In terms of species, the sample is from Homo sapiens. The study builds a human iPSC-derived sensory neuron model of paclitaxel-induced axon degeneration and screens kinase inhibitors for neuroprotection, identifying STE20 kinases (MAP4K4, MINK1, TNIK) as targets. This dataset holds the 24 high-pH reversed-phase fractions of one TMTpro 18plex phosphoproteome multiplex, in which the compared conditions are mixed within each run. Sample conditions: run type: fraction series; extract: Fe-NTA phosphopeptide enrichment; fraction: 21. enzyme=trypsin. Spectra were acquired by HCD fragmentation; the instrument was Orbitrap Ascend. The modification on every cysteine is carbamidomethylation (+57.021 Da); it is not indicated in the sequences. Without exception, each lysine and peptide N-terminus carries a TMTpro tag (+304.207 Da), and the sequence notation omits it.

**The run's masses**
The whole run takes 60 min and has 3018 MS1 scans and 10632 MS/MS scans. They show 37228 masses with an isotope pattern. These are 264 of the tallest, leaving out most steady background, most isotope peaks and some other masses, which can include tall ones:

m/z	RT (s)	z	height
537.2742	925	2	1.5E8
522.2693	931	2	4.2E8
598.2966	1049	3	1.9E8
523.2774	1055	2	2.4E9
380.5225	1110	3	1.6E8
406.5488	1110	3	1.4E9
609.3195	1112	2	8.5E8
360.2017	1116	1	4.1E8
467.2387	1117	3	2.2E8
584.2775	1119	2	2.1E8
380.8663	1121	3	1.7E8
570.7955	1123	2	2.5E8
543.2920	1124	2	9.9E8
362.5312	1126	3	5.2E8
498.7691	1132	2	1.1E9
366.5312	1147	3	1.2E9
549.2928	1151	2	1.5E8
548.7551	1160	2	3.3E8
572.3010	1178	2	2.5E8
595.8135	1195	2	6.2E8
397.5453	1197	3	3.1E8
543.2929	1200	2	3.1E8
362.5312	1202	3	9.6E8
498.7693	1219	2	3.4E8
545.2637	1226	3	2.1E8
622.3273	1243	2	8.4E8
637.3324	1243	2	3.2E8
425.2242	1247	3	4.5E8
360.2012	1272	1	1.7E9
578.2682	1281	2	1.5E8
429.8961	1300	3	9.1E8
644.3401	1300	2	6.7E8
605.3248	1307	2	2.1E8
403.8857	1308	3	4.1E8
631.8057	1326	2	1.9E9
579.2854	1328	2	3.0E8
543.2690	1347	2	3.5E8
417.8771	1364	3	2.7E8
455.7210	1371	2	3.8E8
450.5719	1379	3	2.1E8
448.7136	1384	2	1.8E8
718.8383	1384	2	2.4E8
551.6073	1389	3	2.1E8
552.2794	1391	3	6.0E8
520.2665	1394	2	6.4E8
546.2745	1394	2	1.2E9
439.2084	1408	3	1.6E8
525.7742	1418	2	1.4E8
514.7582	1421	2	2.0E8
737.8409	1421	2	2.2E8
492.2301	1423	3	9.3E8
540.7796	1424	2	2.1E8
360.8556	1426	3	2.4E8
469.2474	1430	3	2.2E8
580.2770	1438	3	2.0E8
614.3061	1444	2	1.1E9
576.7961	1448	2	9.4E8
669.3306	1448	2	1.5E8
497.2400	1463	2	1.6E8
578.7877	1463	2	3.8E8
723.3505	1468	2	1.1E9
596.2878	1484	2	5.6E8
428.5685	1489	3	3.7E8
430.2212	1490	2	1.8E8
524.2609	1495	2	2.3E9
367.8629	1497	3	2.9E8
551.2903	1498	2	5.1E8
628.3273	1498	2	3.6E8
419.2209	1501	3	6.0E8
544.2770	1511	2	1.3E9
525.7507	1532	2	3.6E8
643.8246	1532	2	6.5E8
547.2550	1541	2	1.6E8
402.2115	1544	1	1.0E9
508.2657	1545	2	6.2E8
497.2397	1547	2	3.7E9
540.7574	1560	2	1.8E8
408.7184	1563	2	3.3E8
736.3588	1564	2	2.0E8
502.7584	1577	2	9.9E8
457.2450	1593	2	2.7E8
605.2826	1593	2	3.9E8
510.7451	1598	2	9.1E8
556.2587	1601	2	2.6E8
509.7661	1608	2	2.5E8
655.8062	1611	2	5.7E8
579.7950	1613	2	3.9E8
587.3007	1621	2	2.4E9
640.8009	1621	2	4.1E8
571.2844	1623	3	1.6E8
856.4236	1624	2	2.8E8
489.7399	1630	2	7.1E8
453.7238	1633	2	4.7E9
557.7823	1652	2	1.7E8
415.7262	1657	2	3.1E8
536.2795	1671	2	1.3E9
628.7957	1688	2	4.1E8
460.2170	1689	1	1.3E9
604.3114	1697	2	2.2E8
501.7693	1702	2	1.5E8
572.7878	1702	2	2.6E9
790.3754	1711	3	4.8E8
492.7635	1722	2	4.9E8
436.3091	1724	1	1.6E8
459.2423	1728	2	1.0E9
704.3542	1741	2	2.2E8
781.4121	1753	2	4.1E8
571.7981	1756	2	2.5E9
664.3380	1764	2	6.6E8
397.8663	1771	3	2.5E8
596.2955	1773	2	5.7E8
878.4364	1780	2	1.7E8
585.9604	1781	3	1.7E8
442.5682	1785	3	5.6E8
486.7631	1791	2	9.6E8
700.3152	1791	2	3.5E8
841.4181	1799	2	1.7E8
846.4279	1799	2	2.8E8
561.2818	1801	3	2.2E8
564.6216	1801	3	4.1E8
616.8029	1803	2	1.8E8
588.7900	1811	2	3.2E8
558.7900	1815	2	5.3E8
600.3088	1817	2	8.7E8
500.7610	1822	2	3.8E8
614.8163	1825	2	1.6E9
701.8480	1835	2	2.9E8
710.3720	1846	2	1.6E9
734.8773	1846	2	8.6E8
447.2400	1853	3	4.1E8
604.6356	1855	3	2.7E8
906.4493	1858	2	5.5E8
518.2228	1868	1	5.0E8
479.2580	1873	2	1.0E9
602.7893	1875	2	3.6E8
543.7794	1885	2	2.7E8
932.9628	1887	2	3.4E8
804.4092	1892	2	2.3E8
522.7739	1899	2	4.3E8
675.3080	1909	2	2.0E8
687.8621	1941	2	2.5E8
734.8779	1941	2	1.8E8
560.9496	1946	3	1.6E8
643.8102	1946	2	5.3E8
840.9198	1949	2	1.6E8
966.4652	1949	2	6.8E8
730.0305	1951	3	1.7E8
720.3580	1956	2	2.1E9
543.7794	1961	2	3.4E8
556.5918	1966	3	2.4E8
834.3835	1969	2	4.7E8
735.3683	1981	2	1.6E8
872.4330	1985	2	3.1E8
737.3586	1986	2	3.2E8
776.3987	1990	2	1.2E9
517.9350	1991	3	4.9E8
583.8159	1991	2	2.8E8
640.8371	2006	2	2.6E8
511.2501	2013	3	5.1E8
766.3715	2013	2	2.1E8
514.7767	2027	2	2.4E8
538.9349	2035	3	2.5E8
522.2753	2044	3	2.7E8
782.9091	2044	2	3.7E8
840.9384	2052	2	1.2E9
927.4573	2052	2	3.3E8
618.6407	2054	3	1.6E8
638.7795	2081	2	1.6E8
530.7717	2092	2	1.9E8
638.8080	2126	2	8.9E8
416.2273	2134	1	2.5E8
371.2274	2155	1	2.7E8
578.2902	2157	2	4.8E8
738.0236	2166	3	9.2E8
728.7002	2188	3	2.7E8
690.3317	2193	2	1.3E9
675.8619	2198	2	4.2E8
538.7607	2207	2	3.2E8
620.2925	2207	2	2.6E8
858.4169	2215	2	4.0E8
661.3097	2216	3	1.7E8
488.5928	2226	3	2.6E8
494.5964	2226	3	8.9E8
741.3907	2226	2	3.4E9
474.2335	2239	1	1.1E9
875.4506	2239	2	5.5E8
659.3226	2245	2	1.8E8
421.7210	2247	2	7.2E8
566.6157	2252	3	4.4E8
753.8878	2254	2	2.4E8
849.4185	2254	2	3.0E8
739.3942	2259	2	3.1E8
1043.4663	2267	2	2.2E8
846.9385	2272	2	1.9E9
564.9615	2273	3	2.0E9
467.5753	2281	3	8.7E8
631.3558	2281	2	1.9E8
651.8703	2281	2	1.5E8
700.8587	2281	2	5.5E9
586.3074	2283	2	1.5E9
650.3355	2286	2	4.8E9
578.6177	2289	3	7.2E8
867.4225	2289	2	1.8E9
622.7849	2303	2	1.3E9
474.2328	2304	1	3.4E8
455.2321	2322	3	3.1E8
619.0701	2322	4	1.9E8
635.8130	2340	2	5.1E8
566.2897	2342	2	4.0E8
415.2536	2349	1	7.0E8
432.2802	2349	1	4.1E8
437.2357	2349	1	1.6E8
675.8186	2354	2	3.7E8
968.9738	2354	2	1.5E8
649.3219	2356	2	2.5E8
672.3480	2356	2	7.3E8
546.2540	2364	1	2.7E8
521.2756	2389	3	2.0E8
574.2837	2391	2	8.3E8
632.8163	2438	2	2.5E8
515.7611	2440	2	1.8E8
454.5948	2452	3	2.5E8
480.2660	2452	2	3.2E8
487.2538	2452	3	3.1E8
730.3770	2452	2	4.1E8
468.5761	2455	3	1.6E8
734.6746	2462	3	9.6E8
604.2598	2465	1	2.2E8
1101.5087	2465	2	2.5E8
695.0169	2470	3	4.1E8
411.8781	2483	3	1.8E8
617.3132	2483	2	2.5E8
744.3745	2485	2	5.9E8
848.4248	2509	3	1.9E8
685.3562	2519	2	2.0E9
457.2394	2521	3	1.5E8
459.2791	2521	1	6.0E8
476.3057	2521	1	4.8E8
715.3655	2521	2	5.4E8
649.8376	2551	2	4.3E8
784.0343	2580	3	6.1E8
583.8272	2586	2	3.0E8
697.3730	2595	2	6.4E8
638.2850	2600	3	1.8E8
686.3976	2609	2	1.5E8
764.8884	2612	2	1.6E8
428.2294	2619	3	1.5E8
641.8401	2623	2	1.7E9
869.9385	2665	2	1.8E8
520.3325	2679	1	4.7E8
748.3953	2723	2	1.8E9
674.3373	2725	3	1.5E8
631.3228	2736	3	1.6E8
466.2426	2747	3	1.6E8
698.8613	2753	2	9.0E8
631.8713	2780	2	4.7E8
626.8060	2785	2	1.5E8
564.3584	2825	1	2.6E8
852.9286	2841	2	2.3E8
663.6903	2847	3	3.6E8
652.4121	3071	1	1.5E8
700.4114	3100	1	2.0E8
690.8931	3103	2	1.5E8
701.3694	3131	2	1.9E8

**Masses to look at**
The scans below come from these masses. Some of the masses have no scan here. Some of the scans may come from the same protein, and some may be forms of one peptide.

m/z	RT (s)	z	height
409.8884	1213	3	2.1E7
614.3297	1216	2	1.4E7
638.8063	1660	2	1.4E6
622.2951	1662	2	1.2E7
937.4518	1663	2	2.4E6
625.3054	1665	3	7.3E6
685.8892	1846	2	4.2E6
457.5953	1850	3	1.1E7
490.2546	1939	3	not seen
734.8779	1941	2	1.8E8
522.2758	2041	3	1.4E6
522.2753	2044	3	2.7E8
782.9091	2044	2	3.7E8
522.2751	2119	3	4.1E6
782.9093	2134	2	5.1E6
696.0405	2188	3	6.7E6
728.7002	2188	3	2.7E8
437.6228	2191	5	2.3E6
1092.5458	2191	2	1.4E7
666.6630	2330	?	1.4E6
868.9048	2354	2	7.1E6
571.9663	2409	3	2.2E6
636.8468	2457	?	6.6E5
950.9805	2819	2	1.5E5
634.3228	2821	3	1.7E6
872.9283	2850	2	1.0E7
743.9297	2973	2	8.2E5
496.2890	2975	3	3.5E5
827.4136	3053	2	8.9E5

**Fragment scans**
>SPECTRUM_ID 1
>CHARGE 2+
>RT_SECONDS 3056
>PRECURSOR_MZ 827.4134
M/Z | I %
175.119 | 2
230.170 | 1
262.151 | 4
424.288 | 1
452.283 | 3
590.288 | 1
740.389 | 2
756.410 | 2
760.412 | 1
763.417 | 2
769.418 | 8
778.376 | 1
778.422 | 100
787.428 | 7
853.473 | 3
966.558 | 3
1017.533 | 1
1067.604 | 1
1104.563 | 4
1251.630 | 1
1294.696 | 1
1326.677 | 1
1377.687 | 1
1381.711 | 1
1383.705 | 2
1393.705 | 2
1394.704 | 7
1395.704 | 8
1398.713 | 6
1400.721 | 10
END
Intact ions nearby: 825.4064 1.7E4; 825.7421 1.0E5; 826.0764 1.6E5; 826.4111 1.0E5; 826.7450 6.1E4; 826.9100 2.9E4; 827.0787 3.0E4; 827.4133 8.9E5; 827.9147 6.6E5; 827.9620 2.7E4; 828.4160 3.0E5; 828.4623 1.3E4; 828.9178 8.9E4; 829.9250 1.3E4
Peak annotations: y1 +R 175.12, y2 +S 262.15, b1 +F 452.28, b5 740.39, b6 +L 853.47, b7 +L 966.56, b8 +T 1067.60, y6-H3PO4 590.29, y11-H3PO4 1017.53, y12-H3PO4 1104.56, b11-H3PO4 1294.70, a1 424.29, parent-H3PO4 2+ 778.42
Plausible peptides:
1. FSGGSLLTTGS(+79.97)SR, 75%
2. FSGGSLLTT(+79.97)GSSR, 20%
Localization is not certain.

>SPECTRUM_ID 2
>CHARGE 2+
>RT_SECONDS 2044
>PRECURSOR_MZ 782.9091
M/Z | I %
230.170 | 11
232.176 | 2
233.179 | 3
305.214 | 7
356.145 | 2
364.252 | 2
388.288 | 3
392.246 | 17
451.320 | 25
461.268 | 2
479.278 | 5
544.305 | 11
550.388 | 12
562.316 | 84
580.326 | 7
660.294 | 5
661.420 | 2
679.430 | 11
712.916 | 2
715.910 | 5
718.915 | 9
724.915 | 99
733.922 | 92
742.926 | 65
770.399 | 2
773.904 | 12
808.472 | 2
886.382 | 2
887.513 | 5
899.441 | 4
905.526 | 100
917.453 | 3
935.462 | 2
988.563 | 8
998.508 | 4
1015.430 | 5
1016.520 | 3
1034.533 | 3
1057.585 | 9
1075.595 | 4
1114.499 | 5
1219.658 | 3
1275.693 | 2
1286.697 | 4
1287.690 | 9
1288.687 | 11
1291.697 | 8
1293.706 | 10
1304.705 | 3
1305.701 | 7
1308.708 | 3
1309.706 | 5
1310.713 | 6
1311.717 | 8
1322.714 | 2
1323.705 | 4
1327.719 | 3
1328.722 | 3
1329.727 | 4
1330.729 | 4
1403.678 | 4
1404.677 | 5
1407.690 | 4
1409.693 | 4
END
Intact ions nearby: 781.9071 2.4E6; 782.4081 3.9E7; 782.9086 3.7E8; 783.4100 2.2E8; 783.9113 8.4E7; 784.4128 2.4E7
Peak annotations: y1 +K 451.32, y2 +V 550.39, y3 +E 679.43, y4 +E 808.47, y5 +P 905.53, b1 +S 392.25, b2 +S 479.28, b3 +T(+79.97) 660.29, b5 +PE 886.38, b6 +E 1015.43, b7 +V 1114.50, y3-H2O 661.42, y5-H2O 887.51, y6-H3PO4 988.56, y7-H3PO4 1075.60, b2-H2O 461.27, b3-H3PO4 562.32, b6-H3PO4 917.45, b7-H3PO4 1016.52, a1 364.25, parent-H3PO4 2+ 733.92, parent-H2O 2+ 773.90, internal PEE 356.15, cleaved tag 305.21
Plausible peptides:
1. SST(+79.97)PEEVK, 99%

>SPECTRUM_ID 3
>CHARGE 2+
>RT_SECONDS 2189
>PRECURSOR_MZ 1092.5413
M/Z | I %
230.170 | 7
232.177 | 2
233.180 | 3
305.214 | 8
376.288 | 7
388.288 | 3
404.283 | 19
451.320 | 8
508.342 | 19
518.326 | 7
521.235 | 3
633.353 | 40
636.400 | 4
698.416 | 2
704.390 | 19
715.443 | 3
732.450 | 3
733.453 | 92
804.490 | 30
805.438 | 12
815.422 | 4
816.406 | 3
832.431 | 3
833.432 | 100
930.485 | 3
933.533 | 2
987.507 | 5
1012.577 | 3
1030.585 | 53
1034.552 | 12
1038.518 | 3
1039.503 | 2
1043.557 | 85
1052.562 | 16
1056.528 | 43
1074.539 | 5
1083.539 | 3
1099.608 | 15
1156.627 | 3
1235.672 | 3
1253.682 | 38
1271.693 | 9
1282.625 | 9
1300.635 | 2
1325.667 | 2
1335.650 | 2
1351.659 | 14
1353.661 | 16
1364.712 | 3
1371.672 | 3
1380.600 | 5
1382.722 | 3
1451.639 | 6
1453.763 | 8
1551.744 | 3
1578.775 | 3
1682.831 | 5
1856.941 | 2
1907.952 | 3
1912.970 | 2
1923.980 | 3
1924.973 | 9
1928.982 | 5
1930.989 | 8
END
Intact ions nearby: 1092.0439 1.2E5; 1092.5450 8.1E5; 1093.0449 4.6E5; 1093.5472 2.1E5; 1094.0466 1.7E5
Peak annotations: y1 +K 451.32, y2 +G 508.34, y3 +Q 636.40, y4 +P 733.45, y5 +A 804.49, y6 +E 933.53, y7 +P 1030.59, y10 +PGS(+79.97) 1351.66, y12 +AE 1551.74, b1 +V 404.28, b2 +N 518.33, b3 +D 633.35, b4 +A 704.39, b5 +E 833.43, b6 +P 930.49, b7 +G 987.51, b10 +S(+79.97)PE 1380.60, b11 +A 1451.64, y4-H2O 715.44, y7-H2O 1012.58, y8-H3PO4 1099.61, y9-H3PO4 1156.63, y10-H3PO4 1253.68, y11-H3PO4 1382.72, y12-H3PO4 1453.76, y14-H3PO4 1682.83, b5-H2O 815.42, b5-NH3 816.41, b8-H3PO4 1056.53, b10-H3PO4 1282.63, b11-H3PO4 1353.66, b13-H3PO4 1578.78, a1 376.29, a5 805.44, parent-H3PO4 2+ 1043.56, parent-H2O 2+ 1083.54, cleaved tag 305.21
Plausible peptides:
1. VNDAEPGS(+79.97)PEAPQGK, 99%

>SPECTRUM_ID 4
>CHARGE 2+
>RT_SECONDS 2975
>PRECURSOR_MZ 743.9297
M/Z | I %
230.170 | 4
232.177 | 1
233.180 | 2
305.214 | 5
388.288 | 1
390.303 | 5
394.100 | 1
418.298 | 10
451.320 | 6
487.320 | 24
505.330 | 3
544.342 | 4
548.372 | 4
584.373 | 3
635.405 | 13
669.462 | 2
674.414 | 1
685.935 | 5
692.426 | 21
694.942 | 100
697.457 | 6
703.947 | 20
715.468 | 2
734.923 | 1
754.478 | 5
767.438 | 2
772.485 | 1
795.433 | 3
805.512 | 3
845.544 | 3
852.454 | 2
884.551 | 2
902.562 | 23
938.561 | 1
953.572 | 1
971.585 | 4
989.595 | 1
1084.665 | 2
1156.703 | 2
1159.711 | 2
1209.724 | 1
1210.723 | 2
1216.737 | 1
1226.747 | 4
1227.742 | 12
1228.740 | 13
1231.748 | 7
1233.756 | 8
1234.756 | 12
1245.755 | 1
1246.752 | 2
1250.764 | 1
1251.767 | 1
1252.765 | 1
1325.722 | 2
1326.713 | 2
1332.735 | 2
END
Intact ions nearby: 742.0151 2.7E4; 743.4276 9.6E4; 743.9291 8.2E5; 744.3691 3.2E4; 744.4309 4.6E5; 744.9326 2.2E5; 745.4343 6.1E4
Peak annotations: y1 +K 451.32, y3 +PS 635.41, y4 +G 692.43, y5 +L 805.51, y6 +P 902.56, b1 +L 418.30, b4 +S(+79.97)PL 795.43, b5 +G 852.45, y4-H2O 674.41, y6-H2O 884.55, y7-H3PO4 971.59, b2-H3PO4 487.32, b3-H3PO4 584.37, b4-H3PO4 697.46, b5-H3PO4 754.48, b7-H3PO4 938.56, a1 390.30, a4 767.44, parent-H3PO4 2+ 694.94, parent-H2O 2+ 734.92, cleaved tag 305.21
Plausible peptides:
1. LS(+79.97)PLGPSK, 99%

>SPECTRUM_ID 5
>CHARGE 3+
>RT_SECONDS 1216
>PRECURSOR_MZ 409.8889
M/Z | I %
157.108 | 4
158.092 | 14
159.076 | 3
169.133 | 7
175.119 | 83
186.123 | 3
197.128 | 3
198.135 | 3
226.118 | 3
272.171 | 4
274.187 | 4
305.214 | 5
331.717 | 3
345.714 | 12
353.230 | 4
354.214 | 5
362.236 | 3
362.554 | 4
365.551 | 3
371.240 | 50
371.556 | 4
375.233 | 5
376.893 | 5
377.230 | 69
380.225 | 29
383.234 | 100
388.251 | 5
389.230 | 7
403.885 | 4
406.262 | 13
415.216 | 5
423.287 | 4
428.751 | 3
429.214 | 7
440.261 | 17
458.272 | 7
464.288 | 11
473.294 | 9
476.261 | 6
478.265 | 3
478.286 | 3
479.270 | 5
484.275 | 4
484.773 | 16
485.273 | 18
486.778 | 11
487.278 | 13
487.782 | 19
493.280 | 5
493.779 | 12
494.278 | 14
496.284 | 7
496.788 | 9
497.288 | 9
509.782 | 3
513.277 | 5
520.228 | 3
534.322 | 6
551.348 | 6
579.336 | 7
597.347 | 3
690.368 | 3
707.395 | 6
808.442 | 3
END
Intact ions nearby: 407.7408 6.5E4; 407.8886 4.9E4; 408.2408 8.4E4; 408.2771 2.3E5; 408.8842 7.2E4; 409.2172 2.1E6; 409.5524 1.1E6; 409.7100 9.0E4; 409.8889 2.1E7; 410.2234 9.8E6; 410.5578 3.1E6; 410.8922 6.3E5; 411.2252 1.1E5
Peak annotations: y1 +R 175.12, y2 +V 274.19, y3 +P 371.24, y3 2+ 186.12, b1 +T 406.26, b2 +Q 534.32, b3 2+ +R 345.71, b4 2+ +S(+79.97) 429.21, y1-H2O 157.11, y1-NH3 158.09, y3-H2O 353.23, y3-NH3 354.21, y4-H3PO4 440.26, y4-H2O 520.23, b4-H3PO4 2+ 380.23, b5-H3PO4 2+ 428.75, b6-H3PO4 2+ 478.29, parent-H3PO4 3+ 377.23, parent-H2O 3+ 403.89, internal PV-CO 169.13, internal PV 197.13, cleaved tag 305.21
Plausible peptides:
1. TQRS(+79.97)PVR, 99%

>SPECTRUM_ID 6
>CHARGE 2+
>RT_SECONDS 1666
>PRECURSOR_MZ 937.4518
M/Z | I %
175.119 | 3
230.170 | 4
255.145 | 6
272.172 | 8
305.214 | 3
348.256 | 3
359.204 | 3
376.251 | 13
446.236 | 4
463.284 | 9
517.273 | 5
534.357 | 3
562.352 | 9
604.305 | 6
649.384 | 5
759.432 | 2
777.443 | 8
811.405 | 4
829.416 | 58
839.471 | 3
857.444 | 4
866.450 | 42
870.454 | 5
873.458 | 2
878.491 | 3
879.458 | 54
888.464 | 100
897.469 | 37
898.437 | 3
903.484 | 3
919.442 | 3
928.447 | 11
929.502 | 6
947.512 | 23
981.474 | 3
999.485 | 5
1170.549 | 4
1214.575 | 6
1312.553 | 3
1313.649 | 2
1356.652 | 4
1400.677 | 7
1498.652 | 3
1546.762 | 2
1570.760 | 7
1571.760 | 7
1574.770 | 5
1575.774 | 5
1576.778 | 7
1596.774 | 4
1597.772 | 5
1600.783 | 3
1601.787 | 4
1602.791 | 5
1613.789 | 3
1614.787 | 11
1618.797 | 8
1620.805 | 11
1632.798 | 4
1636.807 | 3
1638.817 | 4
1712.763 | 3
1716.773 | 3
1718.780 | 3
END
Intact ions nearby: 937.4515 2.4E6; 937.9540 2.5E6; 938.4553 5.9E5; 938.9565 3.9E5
Peak annotations: y1 +R 175.12, y2 +P 272.17, y3 +S 359.20, y4 +S 446.24, y5 +A 517.27, y6 +S 604.31, y8 +PQ 829.42, y12 1312.55, y14 +SV 1498.65, b1 +A 376.25, b2 +S 463.28, b3 +V 562.35, b4 +S 649.38, b5 +Q 777.44, b6 +T 878.49, y2-NH3 255.15, y8-H2O 811.41, y9-H3PO4 898.44, y10-H3PO4 999.49, y12-H3PO4 1214.58, y13-H3PO4 1313.65, y14-H3PO4 1400.68, b5-H2O 759.43, b7-H3PO4 947.51, a1 348.26, a3 534.36, parent-H3PO4 2+ 888.46, parent-H2O 2+ 928.45, cleaved tag 305.21
Plausible peptides:
1. ASVSQTS(+79.97)PQSASSPR, 99%

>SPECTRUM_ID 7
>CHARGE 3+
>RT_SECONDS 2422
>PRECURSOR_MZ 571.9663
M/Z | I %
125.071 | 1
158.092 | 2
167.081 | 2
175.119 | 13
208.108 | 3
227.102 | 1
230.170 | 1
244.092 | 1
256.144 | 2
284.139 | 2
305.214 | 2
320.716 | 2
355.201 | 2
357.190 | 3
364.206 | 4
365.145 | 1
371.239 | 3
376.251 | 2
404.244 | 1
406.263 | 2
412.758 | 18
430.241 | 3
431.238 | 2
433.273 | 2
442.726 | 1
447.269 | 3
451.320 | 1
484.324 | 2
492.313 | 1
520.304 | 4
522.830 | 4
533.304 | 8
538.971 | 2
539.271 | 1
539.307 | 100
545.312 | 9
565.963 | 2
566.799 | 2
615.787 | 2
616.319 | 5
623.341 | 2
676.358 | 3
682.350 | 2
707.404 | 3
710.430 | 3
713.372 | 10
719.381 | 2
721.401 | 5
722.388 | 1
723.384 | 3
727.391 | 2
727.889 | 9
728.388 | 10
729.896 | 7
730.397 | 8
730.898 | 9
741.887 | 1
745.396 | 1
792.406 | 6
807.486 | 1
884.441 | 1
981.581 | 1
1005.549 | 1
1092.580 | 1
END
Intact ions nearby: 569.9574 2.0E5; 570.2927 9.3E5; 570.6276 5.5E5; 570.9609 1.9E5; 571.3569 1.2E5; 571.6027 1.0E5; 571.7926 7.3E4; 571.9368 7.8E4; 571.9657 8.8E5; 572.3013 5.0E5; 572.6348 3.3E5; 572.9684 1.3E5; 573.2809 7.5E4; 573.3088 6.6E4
Peak annotations: y1 +R 175.12, y3 +PV 371.24, y4 +L 484.32, y5 2+ +R 320.72, y7 2+ +PS 412.76, b1 +T 406.26, b4 +TSE 723.38, b8 2+ 615.79, y1-NH3 158.09, y6-NH3 710.43, y7-NH3 807.49, y7-NH3 2+ 404.24, y8-H3PO4 2+ 447.27, b5-H3PO4 792.41, b8-H3PO4 2+ 566.80, b9-H3PO4 2+ 623.34, b11-H3PO4 2+ 721.40, parent-H3PO4 3+ 539.31, parent-H2O 3+ 565.96, cleaved tag 305.21
Plausible peptides:
1. TTSES(+79.97)PSRLPVR, 99%

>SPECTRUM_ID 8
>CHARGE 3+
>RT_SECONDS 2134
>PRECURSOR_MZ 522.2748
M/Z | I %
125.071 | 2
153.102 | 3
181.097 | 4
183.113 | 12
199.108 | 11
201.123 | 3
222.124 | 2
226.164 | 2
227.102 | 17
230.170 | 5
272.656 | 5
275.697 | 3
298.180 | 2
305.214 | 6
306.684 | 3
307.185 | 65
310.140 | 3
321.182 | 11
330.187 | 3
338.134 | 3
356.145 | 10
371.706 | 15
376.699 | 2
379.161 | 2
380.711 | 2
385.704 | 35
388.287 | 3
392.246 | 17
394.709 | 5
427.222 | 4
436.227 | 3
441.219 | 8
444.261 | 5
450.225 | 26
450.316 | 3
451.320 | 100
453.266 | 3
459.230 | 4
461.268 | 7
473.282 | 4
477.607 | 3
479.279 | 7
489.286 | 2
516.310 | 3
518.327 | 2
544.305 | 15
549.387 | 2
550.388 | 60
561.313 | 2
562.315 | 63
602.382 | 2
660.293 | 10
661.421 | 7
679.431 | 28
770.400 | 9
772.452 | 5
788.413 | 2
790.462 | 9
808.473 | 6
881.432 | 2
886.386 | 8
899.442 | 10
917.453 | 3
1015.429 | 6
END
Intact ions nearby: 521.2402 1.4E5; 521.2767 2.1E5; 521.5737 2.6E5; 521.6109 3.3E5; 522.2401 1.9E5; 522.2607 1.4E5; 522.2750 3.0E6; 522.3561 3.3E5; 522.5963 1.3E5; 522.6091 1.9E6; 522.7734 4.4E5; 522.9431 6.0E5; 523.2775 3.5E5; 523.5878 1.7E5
The same neutral mass as scan 2, in a different charge state. The peaks in common include scan 2's b2, b3, b5, b6, y1, y2, y3 and y4.
Peak annotations: y1 +K 451.32, y1 2+ 226.16, y2 +V 550.39, y2 2+ 275.70, y3 +E 679.43, y4 +E 808.47, y5 2+ +P 453.27, b1 +S 392.25, b2 +S 479.28, b3 +T(+79.97) 660.29, b5 +PE 886.39, b6 +E 1015.43, y3-H2O 661.42, y4-H2O 790.46, y5-H2O 2+ 444.26, b2-H2O 461.27, b3-H3PO4 562.32, b5-H3PO4 788.41, b6-H3PO4 917.45, internal PE-CO 199.11, internal PE 227.10, internal PEE-H2O 338.13, internal PEE 356.15, cleaved tag 305.21
Plausible peptides:
1. SST(+79.97)PEEVK, 95%

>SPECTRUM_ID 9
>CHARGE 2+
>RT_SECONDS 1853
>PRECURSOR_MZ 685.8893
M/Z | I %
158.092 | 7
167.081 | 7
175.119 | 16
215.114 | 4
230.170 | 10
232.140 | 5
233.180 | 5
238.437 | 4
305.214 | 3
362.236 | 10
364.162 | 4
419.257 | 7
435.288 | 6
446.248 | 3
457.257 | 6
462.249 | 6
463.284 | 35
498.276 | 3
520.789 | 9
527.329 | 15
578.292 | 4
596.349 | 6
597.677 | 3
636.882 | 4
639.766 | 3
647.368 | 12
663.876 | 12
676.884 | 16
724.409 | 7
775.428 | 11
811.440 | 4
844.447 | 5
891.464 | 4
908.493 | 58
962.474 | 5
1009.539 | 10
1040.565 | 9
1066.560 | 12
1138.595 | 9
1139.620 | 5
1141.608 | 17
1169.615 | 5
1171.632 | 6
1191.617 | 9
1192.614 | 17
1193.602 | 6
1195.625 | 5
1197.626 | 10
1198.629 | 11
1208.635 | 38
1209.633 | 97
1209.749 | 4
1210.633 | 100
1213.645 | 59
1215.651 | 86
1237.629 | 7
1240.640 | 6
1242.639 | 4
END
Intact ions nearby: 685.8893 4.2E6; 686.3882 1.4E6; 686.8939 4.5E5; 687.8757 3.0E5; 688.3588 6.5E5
Peak annotations: y1 +R 175.12, y2 +G 232.14, y5 +PVV 527.33, y6 +S(-18.01) 596.35, y7 +Q 724.41, y8 +S 811.44, y9 +P 908.49, y10 +T 1009.54, b1 +G 362.24, b2 +T 463.28, b4 +PS 647.37, b5 +Q 775.43, b6 +S(-18.01) 844.45, b8 +PV 1040.57, y1-NH3 158.09, y2-NH3 215.11, y9-NH3 891.46, a2 435.29, parent-H2O 2+ 676.88, internal PSQS(-18.01)PV 578.29, cleaved tag 305.21
Plausible peptides:
1. GTPSQS(-18.01)PVVGR, 90%

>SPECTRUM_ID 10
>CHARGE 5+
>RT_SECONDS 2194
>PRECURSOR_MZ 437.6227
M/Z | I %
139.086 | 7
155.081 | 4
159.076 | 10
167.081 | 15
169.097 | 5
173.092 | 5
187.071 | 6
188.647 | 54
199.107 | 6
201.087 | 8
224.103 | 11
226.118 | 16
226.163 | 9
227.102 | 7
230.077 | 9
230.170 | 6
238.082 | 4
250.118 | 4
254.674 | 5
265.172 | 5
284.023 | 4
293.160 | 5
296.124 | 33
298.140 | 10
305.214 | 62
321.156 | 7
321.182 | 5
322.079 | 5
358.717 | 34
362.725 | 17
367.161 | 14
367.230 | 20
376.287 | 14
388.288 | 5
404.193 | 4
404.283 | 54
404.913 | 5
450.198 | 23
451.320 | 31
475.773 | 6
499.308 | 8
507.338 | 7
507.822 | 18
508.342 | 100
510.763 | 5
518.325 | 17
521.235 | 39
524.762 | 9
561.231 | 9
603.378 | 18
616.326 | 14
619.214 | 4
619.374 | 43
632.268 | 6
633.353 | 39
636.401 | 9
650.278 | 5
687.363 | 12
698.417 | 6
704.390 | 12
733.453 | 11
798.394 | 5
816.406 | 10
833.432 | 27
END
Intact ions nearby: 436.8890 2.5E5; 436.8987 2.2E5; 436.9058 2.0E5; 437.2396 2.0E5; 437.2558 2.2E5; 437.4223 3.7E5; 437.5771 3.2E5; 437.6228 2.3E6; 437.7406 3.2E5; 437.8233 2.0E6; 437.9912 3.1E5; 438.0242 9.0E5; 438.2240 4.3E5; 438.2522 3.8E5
The same neutral mass as scan 3, in a different charge state and at about the same time. The peaks in common include scan 3's b2, b3, b4, b5, y1, y2, y3 and y4.
Peak annotations: y1 +K 451.32, y1 2+ 226.16, y2 +G 508.34, y2 2+ 254.67, y3 +Q 636.40, y4 +P 733.45, y4 2+ 367.23, b1 +V 404.28, b2 +N 518.33, b3 +D 633.35, b4 +A 704.39, b5 +E 833.43, y3-NH3 619.37, y4-NH3 2+ 358.72, b3-NH3 616.33, b4-NH3 687.36, b5-NH3 816.41, a1 376.29, internal PG 155.08, internal DA-CO 159.08, internal AP 169.10, internal AE-CO 173.09, internal DA 187.07, internal EP-CO 199.11, internal AE 201.09, internal PQ 226.12, internal EP 227.10, internal ND 230.08, internal AEP 298.14, internal PGS(+79.97) 322.08, internal PGS(+79.97)PEA 619.21, cleaved tag 305.21
Plausible peptides:
1. VNDAEPGS(+79.97)PEAPQGK, 99%

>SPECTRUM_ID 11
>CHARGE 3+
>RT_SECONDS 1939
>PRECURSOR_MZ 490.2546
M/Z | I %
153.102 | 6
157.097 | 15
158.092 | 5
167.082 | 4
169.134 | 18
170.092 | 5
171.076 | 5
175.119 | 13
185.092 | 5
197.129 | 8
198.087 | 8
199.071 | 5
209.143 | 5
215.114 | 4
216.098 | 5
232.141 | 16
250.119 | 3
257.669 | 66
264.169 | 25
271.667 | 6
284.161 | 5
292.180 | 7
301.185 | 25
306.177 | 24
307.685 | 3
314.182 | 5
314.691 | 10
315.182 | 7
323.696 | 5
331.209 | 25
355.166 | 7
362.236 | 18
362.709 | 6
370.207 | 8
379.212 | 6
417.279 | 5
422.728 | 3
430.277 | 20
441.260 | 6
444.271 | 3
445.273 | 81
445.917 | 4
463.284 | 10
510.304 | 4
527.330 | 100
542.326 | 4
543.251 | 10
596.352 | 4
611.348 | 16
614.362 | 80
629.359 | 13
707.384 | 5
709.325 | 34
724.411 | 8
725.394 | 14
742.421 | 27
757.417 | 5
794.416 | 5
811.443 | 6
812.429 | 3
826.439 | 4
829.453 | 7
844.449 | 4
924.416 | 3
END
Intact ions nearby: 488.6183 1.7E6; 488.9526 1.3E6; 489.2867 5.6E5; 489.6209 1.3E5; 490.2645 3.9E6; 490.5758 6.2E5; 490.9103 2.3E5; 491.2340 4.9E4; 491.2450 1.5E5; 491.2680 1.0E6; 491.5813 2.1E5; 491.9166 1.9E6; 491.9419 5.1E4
Against scan 9, this peptide measures about 97.98 Da heavier. The peaks in common include scan 9's b1, y1, y2 and y5.
Peak annotations: y1 +R 175.12, y2 +G 232.14, y3 +V 331.21, y4 +V 430.28, y5 +P 527.33, y5 2+ 264.17, y6 +S 614.36, y6 2+ 307.69, y7 +Q 742.42, y8 +S 829.45, b1 +G 362.24, b2 +T(+79.97) 543.25, y1-NH3 158.09, y2-NH3 215.11, y3-NH3 314.18, y5-NH3 510.30, y6-H2O 596.35, y7-H2O 724.41, y7-NH3 725.39, y7-H2O 2+ 362.71, y8-H2O 811.44, y8-NH3 812.43, b2-H3PO4 445.27, b3-H3PO4 542.33, b4-H3PO4 629.36, b4-H2O 709.33, b5-H3PO4 757.42, b6-H3PO4 844.45, b6-H2O 924.42, internal VG 157.10, internal PS-H2O 167.08, internal PV-CO 169.13, internal PS 185.09, internal PV 197.13, internal SQ-H2O 198.09, internal SQ 216.10, internal SPV 284.16
Plausible peptides:
1. GT(+79.97)PSQSPVVGR, 99%

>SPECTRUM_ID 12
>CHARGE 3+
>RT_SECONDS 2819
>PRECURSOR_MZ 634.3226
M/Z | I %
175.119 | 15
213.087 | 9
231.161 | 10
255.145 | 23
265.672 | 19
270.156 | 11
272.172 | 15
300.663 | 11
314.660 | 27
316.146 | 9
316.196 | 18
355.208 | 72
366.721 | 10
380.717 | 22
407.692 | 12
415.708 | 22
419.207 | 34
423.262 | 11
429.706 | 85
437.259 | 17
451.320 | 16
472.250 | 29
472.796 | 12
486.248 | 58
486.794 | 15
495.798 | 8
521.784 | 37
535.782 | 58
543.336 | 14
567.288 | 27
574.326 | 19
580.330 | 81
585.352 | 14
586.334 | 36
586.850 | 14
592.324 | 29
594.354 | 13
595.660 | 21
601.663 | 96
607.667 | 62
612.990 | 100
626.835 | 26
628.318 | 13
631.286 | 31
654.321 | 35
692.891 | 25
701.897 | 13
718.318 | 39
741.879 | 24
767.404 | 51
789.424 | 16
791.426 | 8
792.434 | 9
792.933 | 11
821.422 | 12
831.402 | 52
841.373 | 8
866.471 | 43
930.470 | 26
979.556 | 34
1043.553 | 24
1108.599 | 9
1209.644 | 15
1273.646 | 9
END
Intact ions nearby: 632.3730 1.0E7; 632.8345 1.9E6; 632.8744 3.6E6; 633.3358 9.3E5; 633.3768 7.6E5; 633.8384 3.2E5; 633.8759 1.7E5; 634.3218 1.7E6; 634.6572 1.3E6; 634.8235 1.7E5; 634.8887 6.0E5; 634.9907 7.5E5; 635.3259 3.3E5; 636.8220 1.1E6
Peak annotations: y1 +R 175.12, y2 +P 272.17, y3 +M(+15.99) 419.21, y5 +PD 631.29, y5 2+ 316.15, y6 +S 718.32, y7 +L 831.40, y8 +V 930.47, y9 +L 1043.55, y11 +TE 1273.65, b1 2+ +R 231.16, b2 +S(+79.97) 628.32, b2 2+ 314.66, b4 2+ +TE 429.71, b5 2+ +L 486.25, b6 2+ +V 535.78, b7 2+ +L 592.32, b10 2+ +SPD 741.88, y2-NH3 255.15, y3-CH4SO 355.21, y5-CH4SO 567.29, y6-CH4SO 654.32, y7-CH4SO 767.40, y7-NH3 2+ 407.69, y8-CH4SO 866.47, y9-CH4SO 979.56, y10-CH4SO 1108.60, y11-CH4SO 1209.64, b2-H3PO4 2+ 265.67, b3-H3PO4 2+ 316.20, b4-NH3 841.37, b4-H3PO4 2+ 380.72, b5-H3PO4 2+ 437.26, b6-H3PO4 2+ 486.79, b7-H3PO4 2+ 543.34, b8-H3PO4 2+ 586.85, b8-H2O 2+ 626.84, b10-H3PO4 2+ 692.89, parent-H3PO4 3+ 601.66, parent-CH4SO 3+ 612.99, internal PD 213.09
Plausible peptides:
1. RS(+79.97)TELVLSPDM(+15.99)PR, 98%

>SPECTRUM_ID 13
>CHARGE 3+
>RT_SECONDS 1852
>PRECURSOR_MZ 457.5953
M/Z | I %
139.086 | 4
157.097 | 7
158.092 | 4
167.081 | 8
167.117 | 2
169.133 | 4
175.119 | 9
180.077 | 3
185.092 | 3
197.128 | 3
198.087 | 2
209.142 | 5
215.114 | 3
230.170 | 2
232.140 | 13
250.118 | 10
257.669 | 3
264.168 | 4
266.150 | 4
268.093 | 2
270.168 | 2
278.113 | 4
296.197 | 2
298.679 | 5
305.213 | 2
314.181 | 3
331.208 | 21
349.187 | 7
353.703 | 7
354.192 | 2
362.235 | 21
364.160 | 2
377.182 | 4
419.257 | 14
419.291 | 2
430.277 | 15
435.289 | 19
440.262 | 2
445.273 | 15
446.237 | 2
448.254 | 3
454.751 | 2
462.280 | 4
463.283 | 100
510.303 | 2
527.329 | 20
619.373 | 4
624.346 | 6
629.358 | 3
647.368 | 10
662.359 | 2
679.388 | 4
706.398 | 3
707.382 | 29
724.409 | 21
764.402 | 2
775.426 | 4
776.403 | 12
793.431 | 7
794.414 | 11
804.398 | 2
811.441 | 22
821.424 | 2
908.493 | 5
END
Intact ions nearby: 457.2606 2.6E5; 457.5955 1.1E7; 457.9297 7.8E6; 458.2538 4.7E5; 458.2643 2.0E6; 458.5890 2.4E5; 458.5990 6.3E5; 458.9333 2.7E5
The same neutral mass as scan 9, at another charge and at about the same time. Recurring here: that scan's b4, b5, y1, y2, y5, y7, y8 and y9.
Peak annotations: y1 +R 175.12, y2 +G 232.14, y3 +V 331.21, y4 +V 430.28, y5 +P 527.33, y5 2+ 264.17, y6 2+ +S(-18.01) 298.68, y7 +Q 724.41, y8 +S 811.44, y9 +P 908.49, y9 2+ 454.75, b1 +G 362.24, b2 +T 463.28, b4 +PS 647.37, b5 +Q 775.43, y1-NH3 158.09, y2-NH3 215.11, y3-NH3 314.18, y5-NH3 510.30, y7-H2O 706.40, y7-NH3 707.38, y7-H2O 2+ 353.70, y7-NH3 2+ 354.19, y8-H2O 793.43, y8-NH3 794.41, y9-NH3 2+ 446.24, b2-H2O 445.27, b4-H2O 629.36, a2 435.29, a4 619.37, internal S(-18.01)P-CO 139.09, internal VG 157.10, internal S(-18.01)P 167.08, internal PV-CO 169.13, internal QS(-18.01)-H2O 180.08, internal PS 185.09, internal PV 197.13, internal QS(-18.01) 198.09, internal S(-18.01)PV 266.15, internal PVV 296.20, cleaved tag 305.21
Plausible peptides:
1. GTPSQS(-18.01)PVVGR, 90%

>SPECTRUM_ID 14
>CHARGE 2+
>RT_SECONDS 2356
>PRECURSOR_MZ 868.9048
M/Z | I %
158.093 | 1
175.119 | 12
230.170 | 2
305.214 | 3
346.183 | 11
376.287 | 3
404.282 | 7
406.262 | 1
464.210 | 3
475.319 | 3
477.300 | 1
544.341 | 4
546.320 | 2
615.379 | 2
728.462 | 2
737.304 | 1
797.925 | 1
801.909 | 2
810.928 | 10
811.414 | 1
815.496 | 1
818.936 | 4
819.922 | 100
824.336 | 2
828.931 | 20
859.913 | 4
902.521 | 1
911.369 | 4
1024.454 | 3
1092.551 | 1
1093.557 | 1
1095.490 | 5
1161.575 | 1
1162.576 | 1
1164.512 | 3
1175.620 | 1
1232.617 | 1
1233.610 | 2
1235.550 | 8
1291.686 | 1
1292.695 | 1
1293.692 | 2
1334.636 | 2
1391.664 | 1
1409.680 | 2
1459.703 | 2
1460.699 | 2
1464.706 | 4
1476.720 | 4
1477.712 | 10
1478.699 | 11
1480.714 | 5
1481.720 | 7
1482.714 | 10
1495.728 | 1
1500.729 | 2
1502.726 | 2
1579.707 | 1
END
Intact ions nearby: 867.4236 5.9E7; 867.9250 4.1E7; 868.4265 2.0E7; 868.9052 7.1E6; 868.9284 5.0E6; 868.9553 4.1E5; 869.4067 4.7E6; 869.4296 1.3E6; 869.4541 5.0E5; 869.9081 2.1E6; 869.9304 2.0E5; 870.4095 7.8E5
Peak annotations: y1 +R 175.12, y4 +SSD 464.21, y7 +GSE 737.30, y8 +S 824.34, y9 +S 911.37, y10 +L 1024.45, y11 +A 1095.49, b1 +V 404.28, b2 +A 475.32, y1-NH3 158.09, y12-H3PO4 1164.51, y13-H3PO4 1235.55, b3-H3PO4 544.34, b4-H3PO4 615.38, b5-H3PO4 728.46, b6-H3PO4 815.50, b7-H3PO4 902.52, b10-H3PO4 1175.62, b13-H3PO4 1464.71, a1 376.29, parent-H3PO4 2+ 819.92, cleaved tag 305.21
Plausible peptides:
1. VAS(+79.97)ALSSGSESSDR, 99%

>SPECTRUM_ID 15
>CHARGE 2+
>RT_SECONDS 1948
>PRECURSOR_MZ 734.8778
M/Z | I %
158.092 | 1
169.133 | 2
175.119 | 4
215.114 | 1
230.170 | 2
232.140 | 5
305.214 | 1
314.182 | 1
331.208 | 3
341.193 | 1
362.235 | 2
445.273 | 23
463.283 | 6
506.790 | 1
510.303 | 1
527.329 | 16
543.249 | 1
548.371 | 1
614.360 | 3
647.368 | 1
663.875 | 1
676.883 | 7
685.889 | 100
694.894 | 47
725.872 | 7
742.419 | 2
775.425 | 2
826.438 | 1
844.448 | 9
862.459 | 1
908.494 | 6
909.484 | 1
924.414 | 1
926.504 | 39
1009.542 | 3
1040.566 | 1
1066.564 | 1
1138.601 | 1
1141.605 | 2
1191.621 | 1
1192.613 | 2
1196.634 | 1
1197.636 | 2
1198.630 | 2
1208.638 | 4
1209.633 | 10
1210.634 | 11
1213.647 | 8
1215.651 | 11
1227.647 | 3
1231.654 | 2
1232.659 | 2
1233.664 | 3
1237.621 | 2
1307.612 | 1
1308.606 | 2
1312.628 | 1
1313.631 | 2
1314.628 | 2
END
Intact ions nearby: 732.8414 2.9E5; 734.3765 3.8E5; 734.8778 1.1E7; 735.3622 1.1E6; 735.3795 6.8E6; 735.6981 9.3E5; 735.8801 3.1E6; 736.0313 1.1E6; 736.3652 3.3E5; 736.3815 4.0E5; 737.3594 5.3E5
Same neutral mass as scan 11, at another charge and at about the same time. Recurring here: scan 11's b1, b2, y1, y2, y3, y5, y6 and y7.
Peak annotations: y1 +R 175.12, y2 +G 232.14, y3 +V 331.21, y5 +PV 527.33, y6 +S 614.36, y7 +Q 742.42, y9 +PS 926.50, b1 +G 362.24, b2 +T(+79.97) 543.25, b9 1237.62, y1-NH3 158.09, y2-NH3 215.11, y3-NH3 314.18, y5-NH3 510.30, y9-H2O 908.49, y9-NH3 909.48, y10-H3PO4 1009.54, b2-H3PO4 445.27, b6-H3PO4 844.45, b6-H2O 924.41, b8-H3PO4 1040.57, parent-H3PO4 2+ 685.89, parent-H2O 2+ 725.87, cleaved tag 305.21
Plausible peptides:
1. GT(+79.97)PSQSPVVGR, 98%

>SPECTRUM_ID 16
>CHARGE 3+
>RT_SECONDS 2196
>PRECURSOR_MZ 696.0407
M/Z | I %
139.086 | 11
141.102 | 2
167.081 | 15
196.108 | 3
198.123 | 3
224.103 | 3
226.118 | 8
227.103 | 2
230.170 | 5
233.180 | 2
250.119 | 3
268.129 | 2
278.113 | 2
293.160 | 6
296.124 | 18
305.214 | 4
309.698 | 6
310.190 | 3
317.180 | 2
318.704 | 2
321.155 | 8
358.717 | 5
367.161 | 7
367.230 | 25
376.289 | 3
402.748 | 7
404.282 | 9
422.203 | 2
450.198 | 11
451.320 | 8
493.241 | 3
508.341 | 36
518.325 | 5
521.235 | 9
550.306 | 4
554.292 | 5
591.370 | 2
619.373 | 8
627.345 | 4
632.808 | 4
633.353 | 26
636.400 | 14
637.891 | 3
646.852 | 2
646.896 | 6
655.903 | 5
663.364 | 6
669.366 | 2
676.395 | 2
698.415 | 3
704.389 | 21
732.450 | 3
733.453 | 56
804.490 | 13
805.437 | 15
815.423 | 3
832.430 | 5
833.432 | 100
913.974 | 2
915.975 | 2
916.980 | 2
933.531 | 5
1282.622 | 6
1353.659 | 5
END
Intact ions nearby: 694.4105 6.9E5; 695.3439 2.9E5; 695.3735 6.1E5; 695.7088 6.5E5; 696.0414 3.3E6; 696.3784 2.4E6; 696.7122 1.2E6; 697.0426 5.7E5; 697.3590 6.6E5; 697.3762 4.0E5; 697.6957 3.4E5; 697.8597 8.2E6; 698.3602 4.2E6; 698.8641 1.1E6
Against scan 3, this peptide measures about 97.97 Da lighter. Shared peaks include that scan's b4, b5, y1, y2, y3, y4, y5 and y6. Shifted by that mass: scan 3's b10 to 1282.62, b11 to 1353.66.
Peak annotations: y1 +K 451.32, y2 +G 508.34, y3 +Q 636.40, y3 2+ 318.70, y4 +P 733.45, y4 2+ 367.23, y5 +A 804.49, y5 2+ 402.75, y6 +E 933.53, y8 2+ +S(-18.01)P 550.31, y10 2+ +PG 627.35, b1 +V 404.28, b2 +N 518.33, b3 +D 633.35, b4 +A 704.39, b5 +E 833.43, b10 1282.62, b11 +A 1353.66, y3-NH3 619.37, y3-NH3 2+ 310.19, y4-NH3 2+ 358.72, b5-H2O 815.42, a1 376.29, a4 676.40, a5 805.44, internal S(-18.01)P-CO 139.09, internal S(-18.01)P 167.08, internal PQ-CO 198.12, internal PGS(-18.01) 224.10, internal PQ 226.12, internal EP 227.10, internal S(-18.01)PE-H2O 278.11, internal S(-18.01)PE 296.12, internal PGS(-18.01)P 321.16, internal S(-18.01)PEA 367.16, internal PGS(-18.01)PE 450.20, internal PGS(-18.01)PEA 521.24, cleaved tag 305.21
Plausible peptides:
1. VNDAEPGS(-18.01)PEAPQGK, 85%

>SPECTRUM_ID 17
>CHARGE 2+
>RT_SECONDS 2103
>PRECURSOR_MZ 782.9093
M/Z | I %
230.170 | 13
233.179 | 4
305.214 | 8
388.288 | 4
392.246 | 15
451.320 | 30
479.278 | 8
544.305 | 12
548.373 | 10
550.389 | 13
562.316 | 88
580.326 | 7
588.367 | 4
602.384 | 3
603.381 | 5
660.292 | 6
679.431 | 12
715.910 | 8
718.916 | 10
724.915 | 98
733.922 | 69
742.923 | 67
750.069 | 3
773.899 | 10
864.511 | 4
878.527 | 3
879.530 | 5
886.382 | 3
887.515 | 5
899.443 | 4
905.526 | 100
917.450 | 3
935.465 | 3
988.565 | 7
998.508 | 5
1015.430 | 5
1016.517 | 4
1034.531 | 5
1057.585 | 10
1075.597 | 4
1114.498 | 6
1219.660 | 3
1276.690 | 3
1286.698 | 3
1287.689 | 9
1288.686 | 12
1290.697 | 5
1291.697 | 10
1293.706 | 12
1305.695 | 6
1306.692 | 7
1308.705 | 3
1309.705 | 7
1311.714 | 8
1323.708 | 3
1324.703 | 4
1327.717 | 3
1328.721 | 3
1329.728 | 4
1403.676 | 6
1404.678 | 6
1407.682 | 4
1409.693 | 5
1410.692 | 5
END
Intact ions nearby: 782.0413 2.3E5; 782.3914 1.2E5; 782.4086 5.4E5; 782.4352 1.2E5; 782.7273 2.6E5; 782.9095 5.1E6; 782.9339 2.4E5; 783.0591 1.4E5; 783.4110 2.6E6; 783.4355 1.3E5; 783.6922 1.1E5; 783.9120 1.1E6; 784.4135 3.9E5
Same precursor as scan 2. Recurring here: scan 2's b3, b5, b6, b7, y1, y2, y3 and y5.
Peak annotations: y1 +K 451.32, y2 +V 550.39, y3 +E 679.43, y5 +PE 905.53, b1 +S 392.25, b2 +S 479.28, b3 +T(+79.97) 660.29, b5 +PE 886.38, b6 +E 1015.43, b7 +V 1114.50, y5-H2O 887.52, y6-H3PO4 988.57, y7-H3PO4 1075.60, b3-H3PO4 562.32, b6-H3PO4 917.45, b7-H3PO4 1016.52, parent-H3PO4 2+ 733.92, parent-H2O 2+ 773.90, cleaved tag 305.21
Plausible peptides:
1. SST(+79.97)PEEVK, 99%

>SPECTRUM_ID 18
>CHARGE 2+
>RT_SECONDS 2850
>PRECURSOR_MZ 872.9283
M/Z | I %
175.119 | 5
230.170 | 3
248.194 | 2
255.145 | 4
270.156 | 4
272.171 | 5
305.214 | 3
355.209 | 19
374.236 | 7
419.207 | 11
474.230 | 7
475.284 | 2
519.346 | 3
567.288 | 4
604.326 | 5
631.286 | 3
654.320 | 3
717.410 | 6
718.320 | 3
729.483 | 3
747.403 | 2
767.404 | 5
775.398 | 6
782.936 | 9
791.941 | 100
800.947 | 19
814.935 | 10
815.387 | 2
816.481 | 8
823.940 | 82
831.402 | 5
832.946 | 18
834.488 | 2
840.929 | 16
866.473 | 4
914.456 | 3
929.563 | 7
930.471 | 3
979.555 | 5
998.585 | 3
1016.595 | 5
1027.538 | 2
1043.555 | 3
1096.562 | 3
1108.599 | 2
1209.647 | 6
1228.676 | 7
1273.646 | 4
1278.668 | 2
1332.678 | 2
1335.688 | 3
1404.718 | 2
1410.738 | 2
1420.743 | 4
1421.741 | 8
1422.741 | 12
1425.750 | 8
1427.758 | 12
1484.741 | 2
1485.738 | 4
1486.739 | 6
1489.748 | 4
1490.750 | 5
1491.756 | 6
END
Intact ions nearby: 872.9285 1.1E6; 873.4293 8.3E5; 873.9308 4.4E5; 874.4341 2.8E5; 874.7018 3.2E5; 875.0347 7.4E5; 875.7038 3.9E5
Against scan 12, the neutral mass is about 156.10 Da lighter. Shared peaks include that scan's y2, y3, y5, y6, y7, y8, y9 and y11.
Peak annotations: y1 +R 175.12, y2 +P 272.17, y3 +M(+15.99) 419.21, y5 +PD 631.29, y6 +S 718.32, y7 +L 831.40, y8 +V 930.47, y9 +L 1043.56, y11 +TE 1273.65, b4 815.39, b5 +V 914.46, b6 +L 1027.54, y2-NH3 255.15, y3-CH4SO 355.21, y5-CH4SO 567.29, y6-CH4SO 654.32, y7-CH4SO 767.40, y8-CH4SO 866.47, y9-CH4SO 979.56, y10-CH4SO 1108.60, y11-CH4SO 1209.65, b2-H3PO4 475.28, b3-H3PO4 604.33, b4-H3PO4 717.41, b5-H3PO4 816.48, b6-H3PO4 929.56, b7-H3PO4 1016.60, b7-H2O 1096.56, b9-H3PO4 1228.68, parent-H3PO4 2+ 823.94, parent-CH4SO 2+ 840.93, cleaved tag 305.21
Plausible peptides:
1. S(+79.97)TELVLSPDM(+15.99)PR, 99%

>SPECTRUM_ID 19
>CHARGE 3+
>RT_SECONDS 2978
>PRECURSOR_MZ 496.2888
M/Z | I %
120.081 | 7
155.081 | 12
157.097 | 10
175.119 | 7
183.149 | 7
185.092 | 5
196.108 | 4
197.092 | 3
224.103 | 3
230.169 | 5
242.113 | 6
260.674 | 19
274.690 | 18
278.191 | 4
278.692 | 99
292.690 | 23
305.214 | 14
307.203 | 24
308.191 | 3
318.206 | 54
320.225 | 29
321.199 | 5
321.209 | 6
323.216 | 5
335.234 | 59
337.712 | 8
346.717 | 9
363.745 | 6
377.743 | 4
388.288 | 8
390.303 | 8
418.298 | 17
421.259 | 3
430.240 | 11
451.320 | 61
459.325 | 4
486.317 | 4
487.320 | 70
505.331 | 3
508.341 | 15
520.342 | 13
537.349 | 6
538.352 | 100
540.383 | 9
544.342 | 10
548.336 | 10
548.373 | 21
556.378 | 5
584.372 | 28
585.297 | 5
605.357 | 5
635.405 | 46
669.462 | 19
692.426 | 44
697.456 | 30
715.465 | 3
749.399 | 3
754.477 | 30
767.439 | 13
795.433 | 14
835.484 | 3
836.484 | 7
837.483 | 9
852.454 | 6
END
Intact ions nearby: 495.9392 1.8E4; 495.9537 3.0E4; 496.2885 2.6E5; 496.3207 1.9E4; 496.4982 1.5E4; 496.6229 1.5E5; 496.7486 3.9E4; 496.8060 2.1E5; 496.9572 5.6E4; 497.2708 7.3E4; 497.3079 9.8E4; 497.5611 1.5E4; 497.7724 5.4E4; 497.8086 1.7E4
The same neutral mass as scan 4, at another charge and at about the same time. Shared peaks include scan 4's b1, b4, b5, y1, y3 and y4.
Peak annotations: y1 +K 451.32, y2 +S 538.35, y3 +P 635.41, y3 2+ 318.21, y4 +G 692.43, y4 2+ 346.72, b1 +L 418.30, b2 +S(+79.97) 585.30, b4 +PL 795.43, b5 +G 852.45, y2-H2O 520.34, y2-H2O 2+ 260.67, y4-H2O 2+ 337.71, b2-H3PO4 487.32, b3-H3PO4 584.37, b4-H3PO4 697.46, b5-H3PO4 754.48, a1 390.30, a4 767.44, internal GP 155.08, internal PS-CO 157.10, internal PS 185.09, internal GPS-H2O 224.10, internal GPS 242.11, cleaved tag 305.21
Plausible peptides:
1. LS(+79.97)PLGPSK, 99%

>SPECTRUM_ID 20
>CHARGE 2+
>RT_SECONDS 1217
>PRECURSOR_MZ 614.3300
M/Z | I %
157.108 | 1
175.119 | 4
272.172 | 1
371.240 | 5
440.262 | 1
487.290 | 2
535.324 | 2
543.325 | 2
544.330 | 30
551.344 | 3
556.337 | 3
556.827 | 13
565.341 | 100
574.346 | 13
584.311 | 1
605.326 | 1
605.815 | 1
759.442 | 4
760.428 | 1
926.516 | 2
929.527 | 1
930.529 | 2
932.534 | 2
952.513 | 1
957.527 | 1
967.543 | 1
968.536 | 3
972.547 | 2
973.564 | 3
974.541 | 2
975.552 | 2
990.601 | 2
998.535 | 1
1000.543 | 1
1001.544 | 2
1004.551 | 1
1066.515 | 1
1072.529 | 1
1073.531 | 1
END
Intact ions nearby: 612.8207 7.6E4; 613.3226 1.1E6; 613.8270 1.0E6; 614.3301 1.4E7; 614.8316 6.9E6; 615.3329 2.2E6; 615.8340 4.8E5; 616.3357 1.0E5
Peak annotations: y1 +R 175.12, y3 +PV 371.24, y1-H2O 157.11, y4-H3PO4 440.26, b4-H3PO4 759.44, parent-H3PO4 2+ 565.34, parent-H2O 2+ 605.33, parent-NH3 2+ 605.82
Plausible peptides:
1. TQRS(+79.97)PVR, 90%

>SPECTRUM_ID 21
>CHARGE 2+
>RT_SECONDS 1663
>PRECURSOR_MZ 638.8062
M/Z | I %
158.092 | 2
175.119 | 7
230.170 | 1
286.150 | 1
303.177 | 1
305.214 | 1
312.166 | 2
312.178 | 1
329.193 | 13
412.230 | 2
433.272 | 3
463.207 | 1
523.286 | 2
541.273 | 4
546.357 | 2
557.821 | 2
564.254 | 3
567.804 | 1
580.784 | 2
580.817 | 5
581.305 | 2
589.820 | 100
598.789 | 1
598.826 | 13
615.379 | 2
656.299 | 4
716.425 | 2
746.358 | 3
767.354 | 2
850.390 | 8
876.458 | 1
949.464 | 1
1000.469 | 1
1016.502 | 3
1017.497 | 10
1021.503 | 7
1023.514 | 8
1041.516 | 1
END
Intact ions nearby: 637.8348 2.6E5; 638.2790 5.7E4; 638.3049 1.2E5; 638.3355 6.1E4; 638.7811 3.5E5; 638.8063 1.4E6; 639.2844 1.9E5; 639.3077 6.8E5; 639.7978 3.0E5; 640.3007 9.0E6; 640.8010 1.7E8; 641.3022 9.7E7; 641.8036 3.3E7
Peak annotations: y1 +R 175.12, y2 +Q 303.18, y3 +C 463.21, y4 +T 564.25, b1 +Q 433.27, b2 +L 546.36, y1-NH3 158.09, y2-NH3 286.15, y6-H3PO4 746.36, b3-H3PO4 615.38, b4-H3PO4 716.43, b5-H3PO4 876.46, parent-H3PO4 2+ 589.82, cleaved tag 305.21
Plausible peptides:
1. QLS(+79.97)TCQR, 98%

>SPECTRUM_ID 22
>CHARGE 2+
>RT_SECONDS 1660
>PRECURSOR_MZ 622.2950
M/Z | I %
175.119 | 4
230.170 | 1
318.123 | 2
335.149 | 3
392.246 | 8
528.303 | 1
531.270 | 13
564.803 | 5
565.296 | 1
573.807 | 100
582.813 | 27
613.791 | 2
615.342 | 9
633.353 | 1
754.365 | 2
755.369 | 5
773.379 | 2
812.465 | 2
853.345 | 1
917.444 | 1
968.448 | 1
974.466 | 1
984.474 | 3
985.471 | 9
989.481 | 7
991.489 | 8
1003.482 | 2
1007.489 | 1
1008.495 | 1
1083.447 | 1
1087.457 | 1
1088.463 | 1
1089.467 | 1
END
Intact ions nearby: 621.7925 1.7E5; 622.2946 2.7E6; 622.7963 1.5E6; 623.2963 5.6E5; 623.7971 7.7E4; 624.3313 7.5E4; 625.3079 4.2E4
Peak annotations: y1 +R 175.12, y2 +C 335.15, y4 +PV 531.27, b1 +S 392.25, y2-NH3 318.12, y7-H3PO4 754.37, b3-H2O 528.30, b4-H3PO4 615.34, parent-NH3 2+ 613.79
Plausible peptides:
1. SPGS(+79.97)PVCR, 98%

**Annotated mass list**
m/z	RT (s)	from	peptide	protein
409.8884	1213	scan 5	TQRS(+79.97)PVR	APC2
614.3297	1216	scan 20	TQRS(+79.97)PVR	APC2
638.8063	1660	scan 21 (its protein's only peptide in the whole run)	QLS(+79.97)TCQR	TIAM1 (rests on one peptide)
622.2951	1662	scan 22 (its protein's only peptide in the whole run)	SPGS(+79.97)PVCR	GLCCI1 (rests on one peptide)
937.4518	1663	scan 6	ASVSQTS(+79.97)PQSASSPR	RB1CC1
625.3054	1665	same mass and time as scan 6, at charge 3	ASVSQTS(+79.97)PQSASSPR	RB1CC1
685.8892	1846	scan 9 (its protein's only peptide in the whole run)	GTPSQS(-18.01)PVVGR	AGFG1 (rests on one peptide)
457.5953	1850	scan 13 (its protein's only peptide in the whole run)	GTPSQS(-18.01)PVVGR	AGFG1 (rests on one peptide)
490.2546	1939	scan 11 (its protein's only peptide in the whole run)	GT(+79.97)PSQSPVVGR	AGFG1 (rests on one peptide)
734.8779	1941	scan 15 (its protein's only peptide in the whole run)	GT(+79.97)PSQSPVVGR	AGFG1 (rests on one peptide)
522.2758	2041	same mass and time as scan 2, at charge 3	SST(+79.97)PEEVK	CFL1
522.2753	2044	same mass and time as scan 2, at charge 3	SST(+79.97)PEEVK	CFL1
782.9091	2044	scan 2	SST(+79.97)PEEVK	CFL1
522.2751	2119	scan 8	SST(+79.97)PEEVK	CFL1
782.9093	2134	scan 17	SST(+79.97)PEEVK	CFL1
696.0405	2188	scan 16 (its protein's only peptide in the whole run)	VNDAEPGS(-18.01)PEAPQGK	DDX51 (rests on one peptide)
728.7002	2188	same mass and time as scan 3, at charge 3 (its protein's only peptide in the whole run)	VNDAEPGS(+79.97)PEAPQGK	DDX51 (rests on one peptide)
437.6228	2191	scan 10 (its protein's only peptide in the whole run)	VNDAEPGS(+79.97)PEAPQGK	DDX51 (rests on one peptide)
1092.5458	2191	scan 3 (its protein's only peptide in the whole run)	VNDAEPGS(+79.97)PEAPQGK	DDX51 (rests on one peptide)
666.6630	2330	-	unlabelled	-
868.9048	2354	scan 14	VAS(+79.97)ALSSGSESSDR	APC2
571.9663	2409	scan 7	TTSES(+79.97)PSRLPVR	APC2
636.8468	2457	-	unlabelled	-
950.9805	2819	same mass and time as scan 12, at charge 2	RS(+79.97)TELVLSPDM(+15.99)PR	RB1CC1
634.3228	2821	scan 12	RS(+79.97)TELVLSPDM(+15.99)PR	RB1CC1
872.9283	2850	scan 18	S(+79.97)TELVLSPDM(+15.99)PR	RB1CC1
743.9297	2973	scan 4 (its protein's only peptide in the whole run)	LS(+79.97)PLGPSK	GAREM2 (rests on one peptide)
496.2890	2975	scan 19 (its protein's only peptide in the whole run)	LS(+79.97)PLGPSK	GAREM2 (rests on one peptide)
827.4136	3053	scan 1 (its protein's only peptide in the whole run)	FSGGSLLTTGS(+79.97)SR (site uncertain)	NPHP4 (rests on one peptide)

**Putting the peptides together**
- Scans 5, 7, 14 and 20: 3 peptides of Adenomatous polyposis coli protein 2 (APC2, O95996). These scans cover residues 1923-1929, 1975-1988 and 2076-2087 of its 2303 residues.
- Scans 6, 12 and 18: 3 peptides of RB1-inducible coiled-coil protein 1 (RB1CC1, Q8TDY2). These scans cover residues 236-248 and 641-655 of its 1594 residues.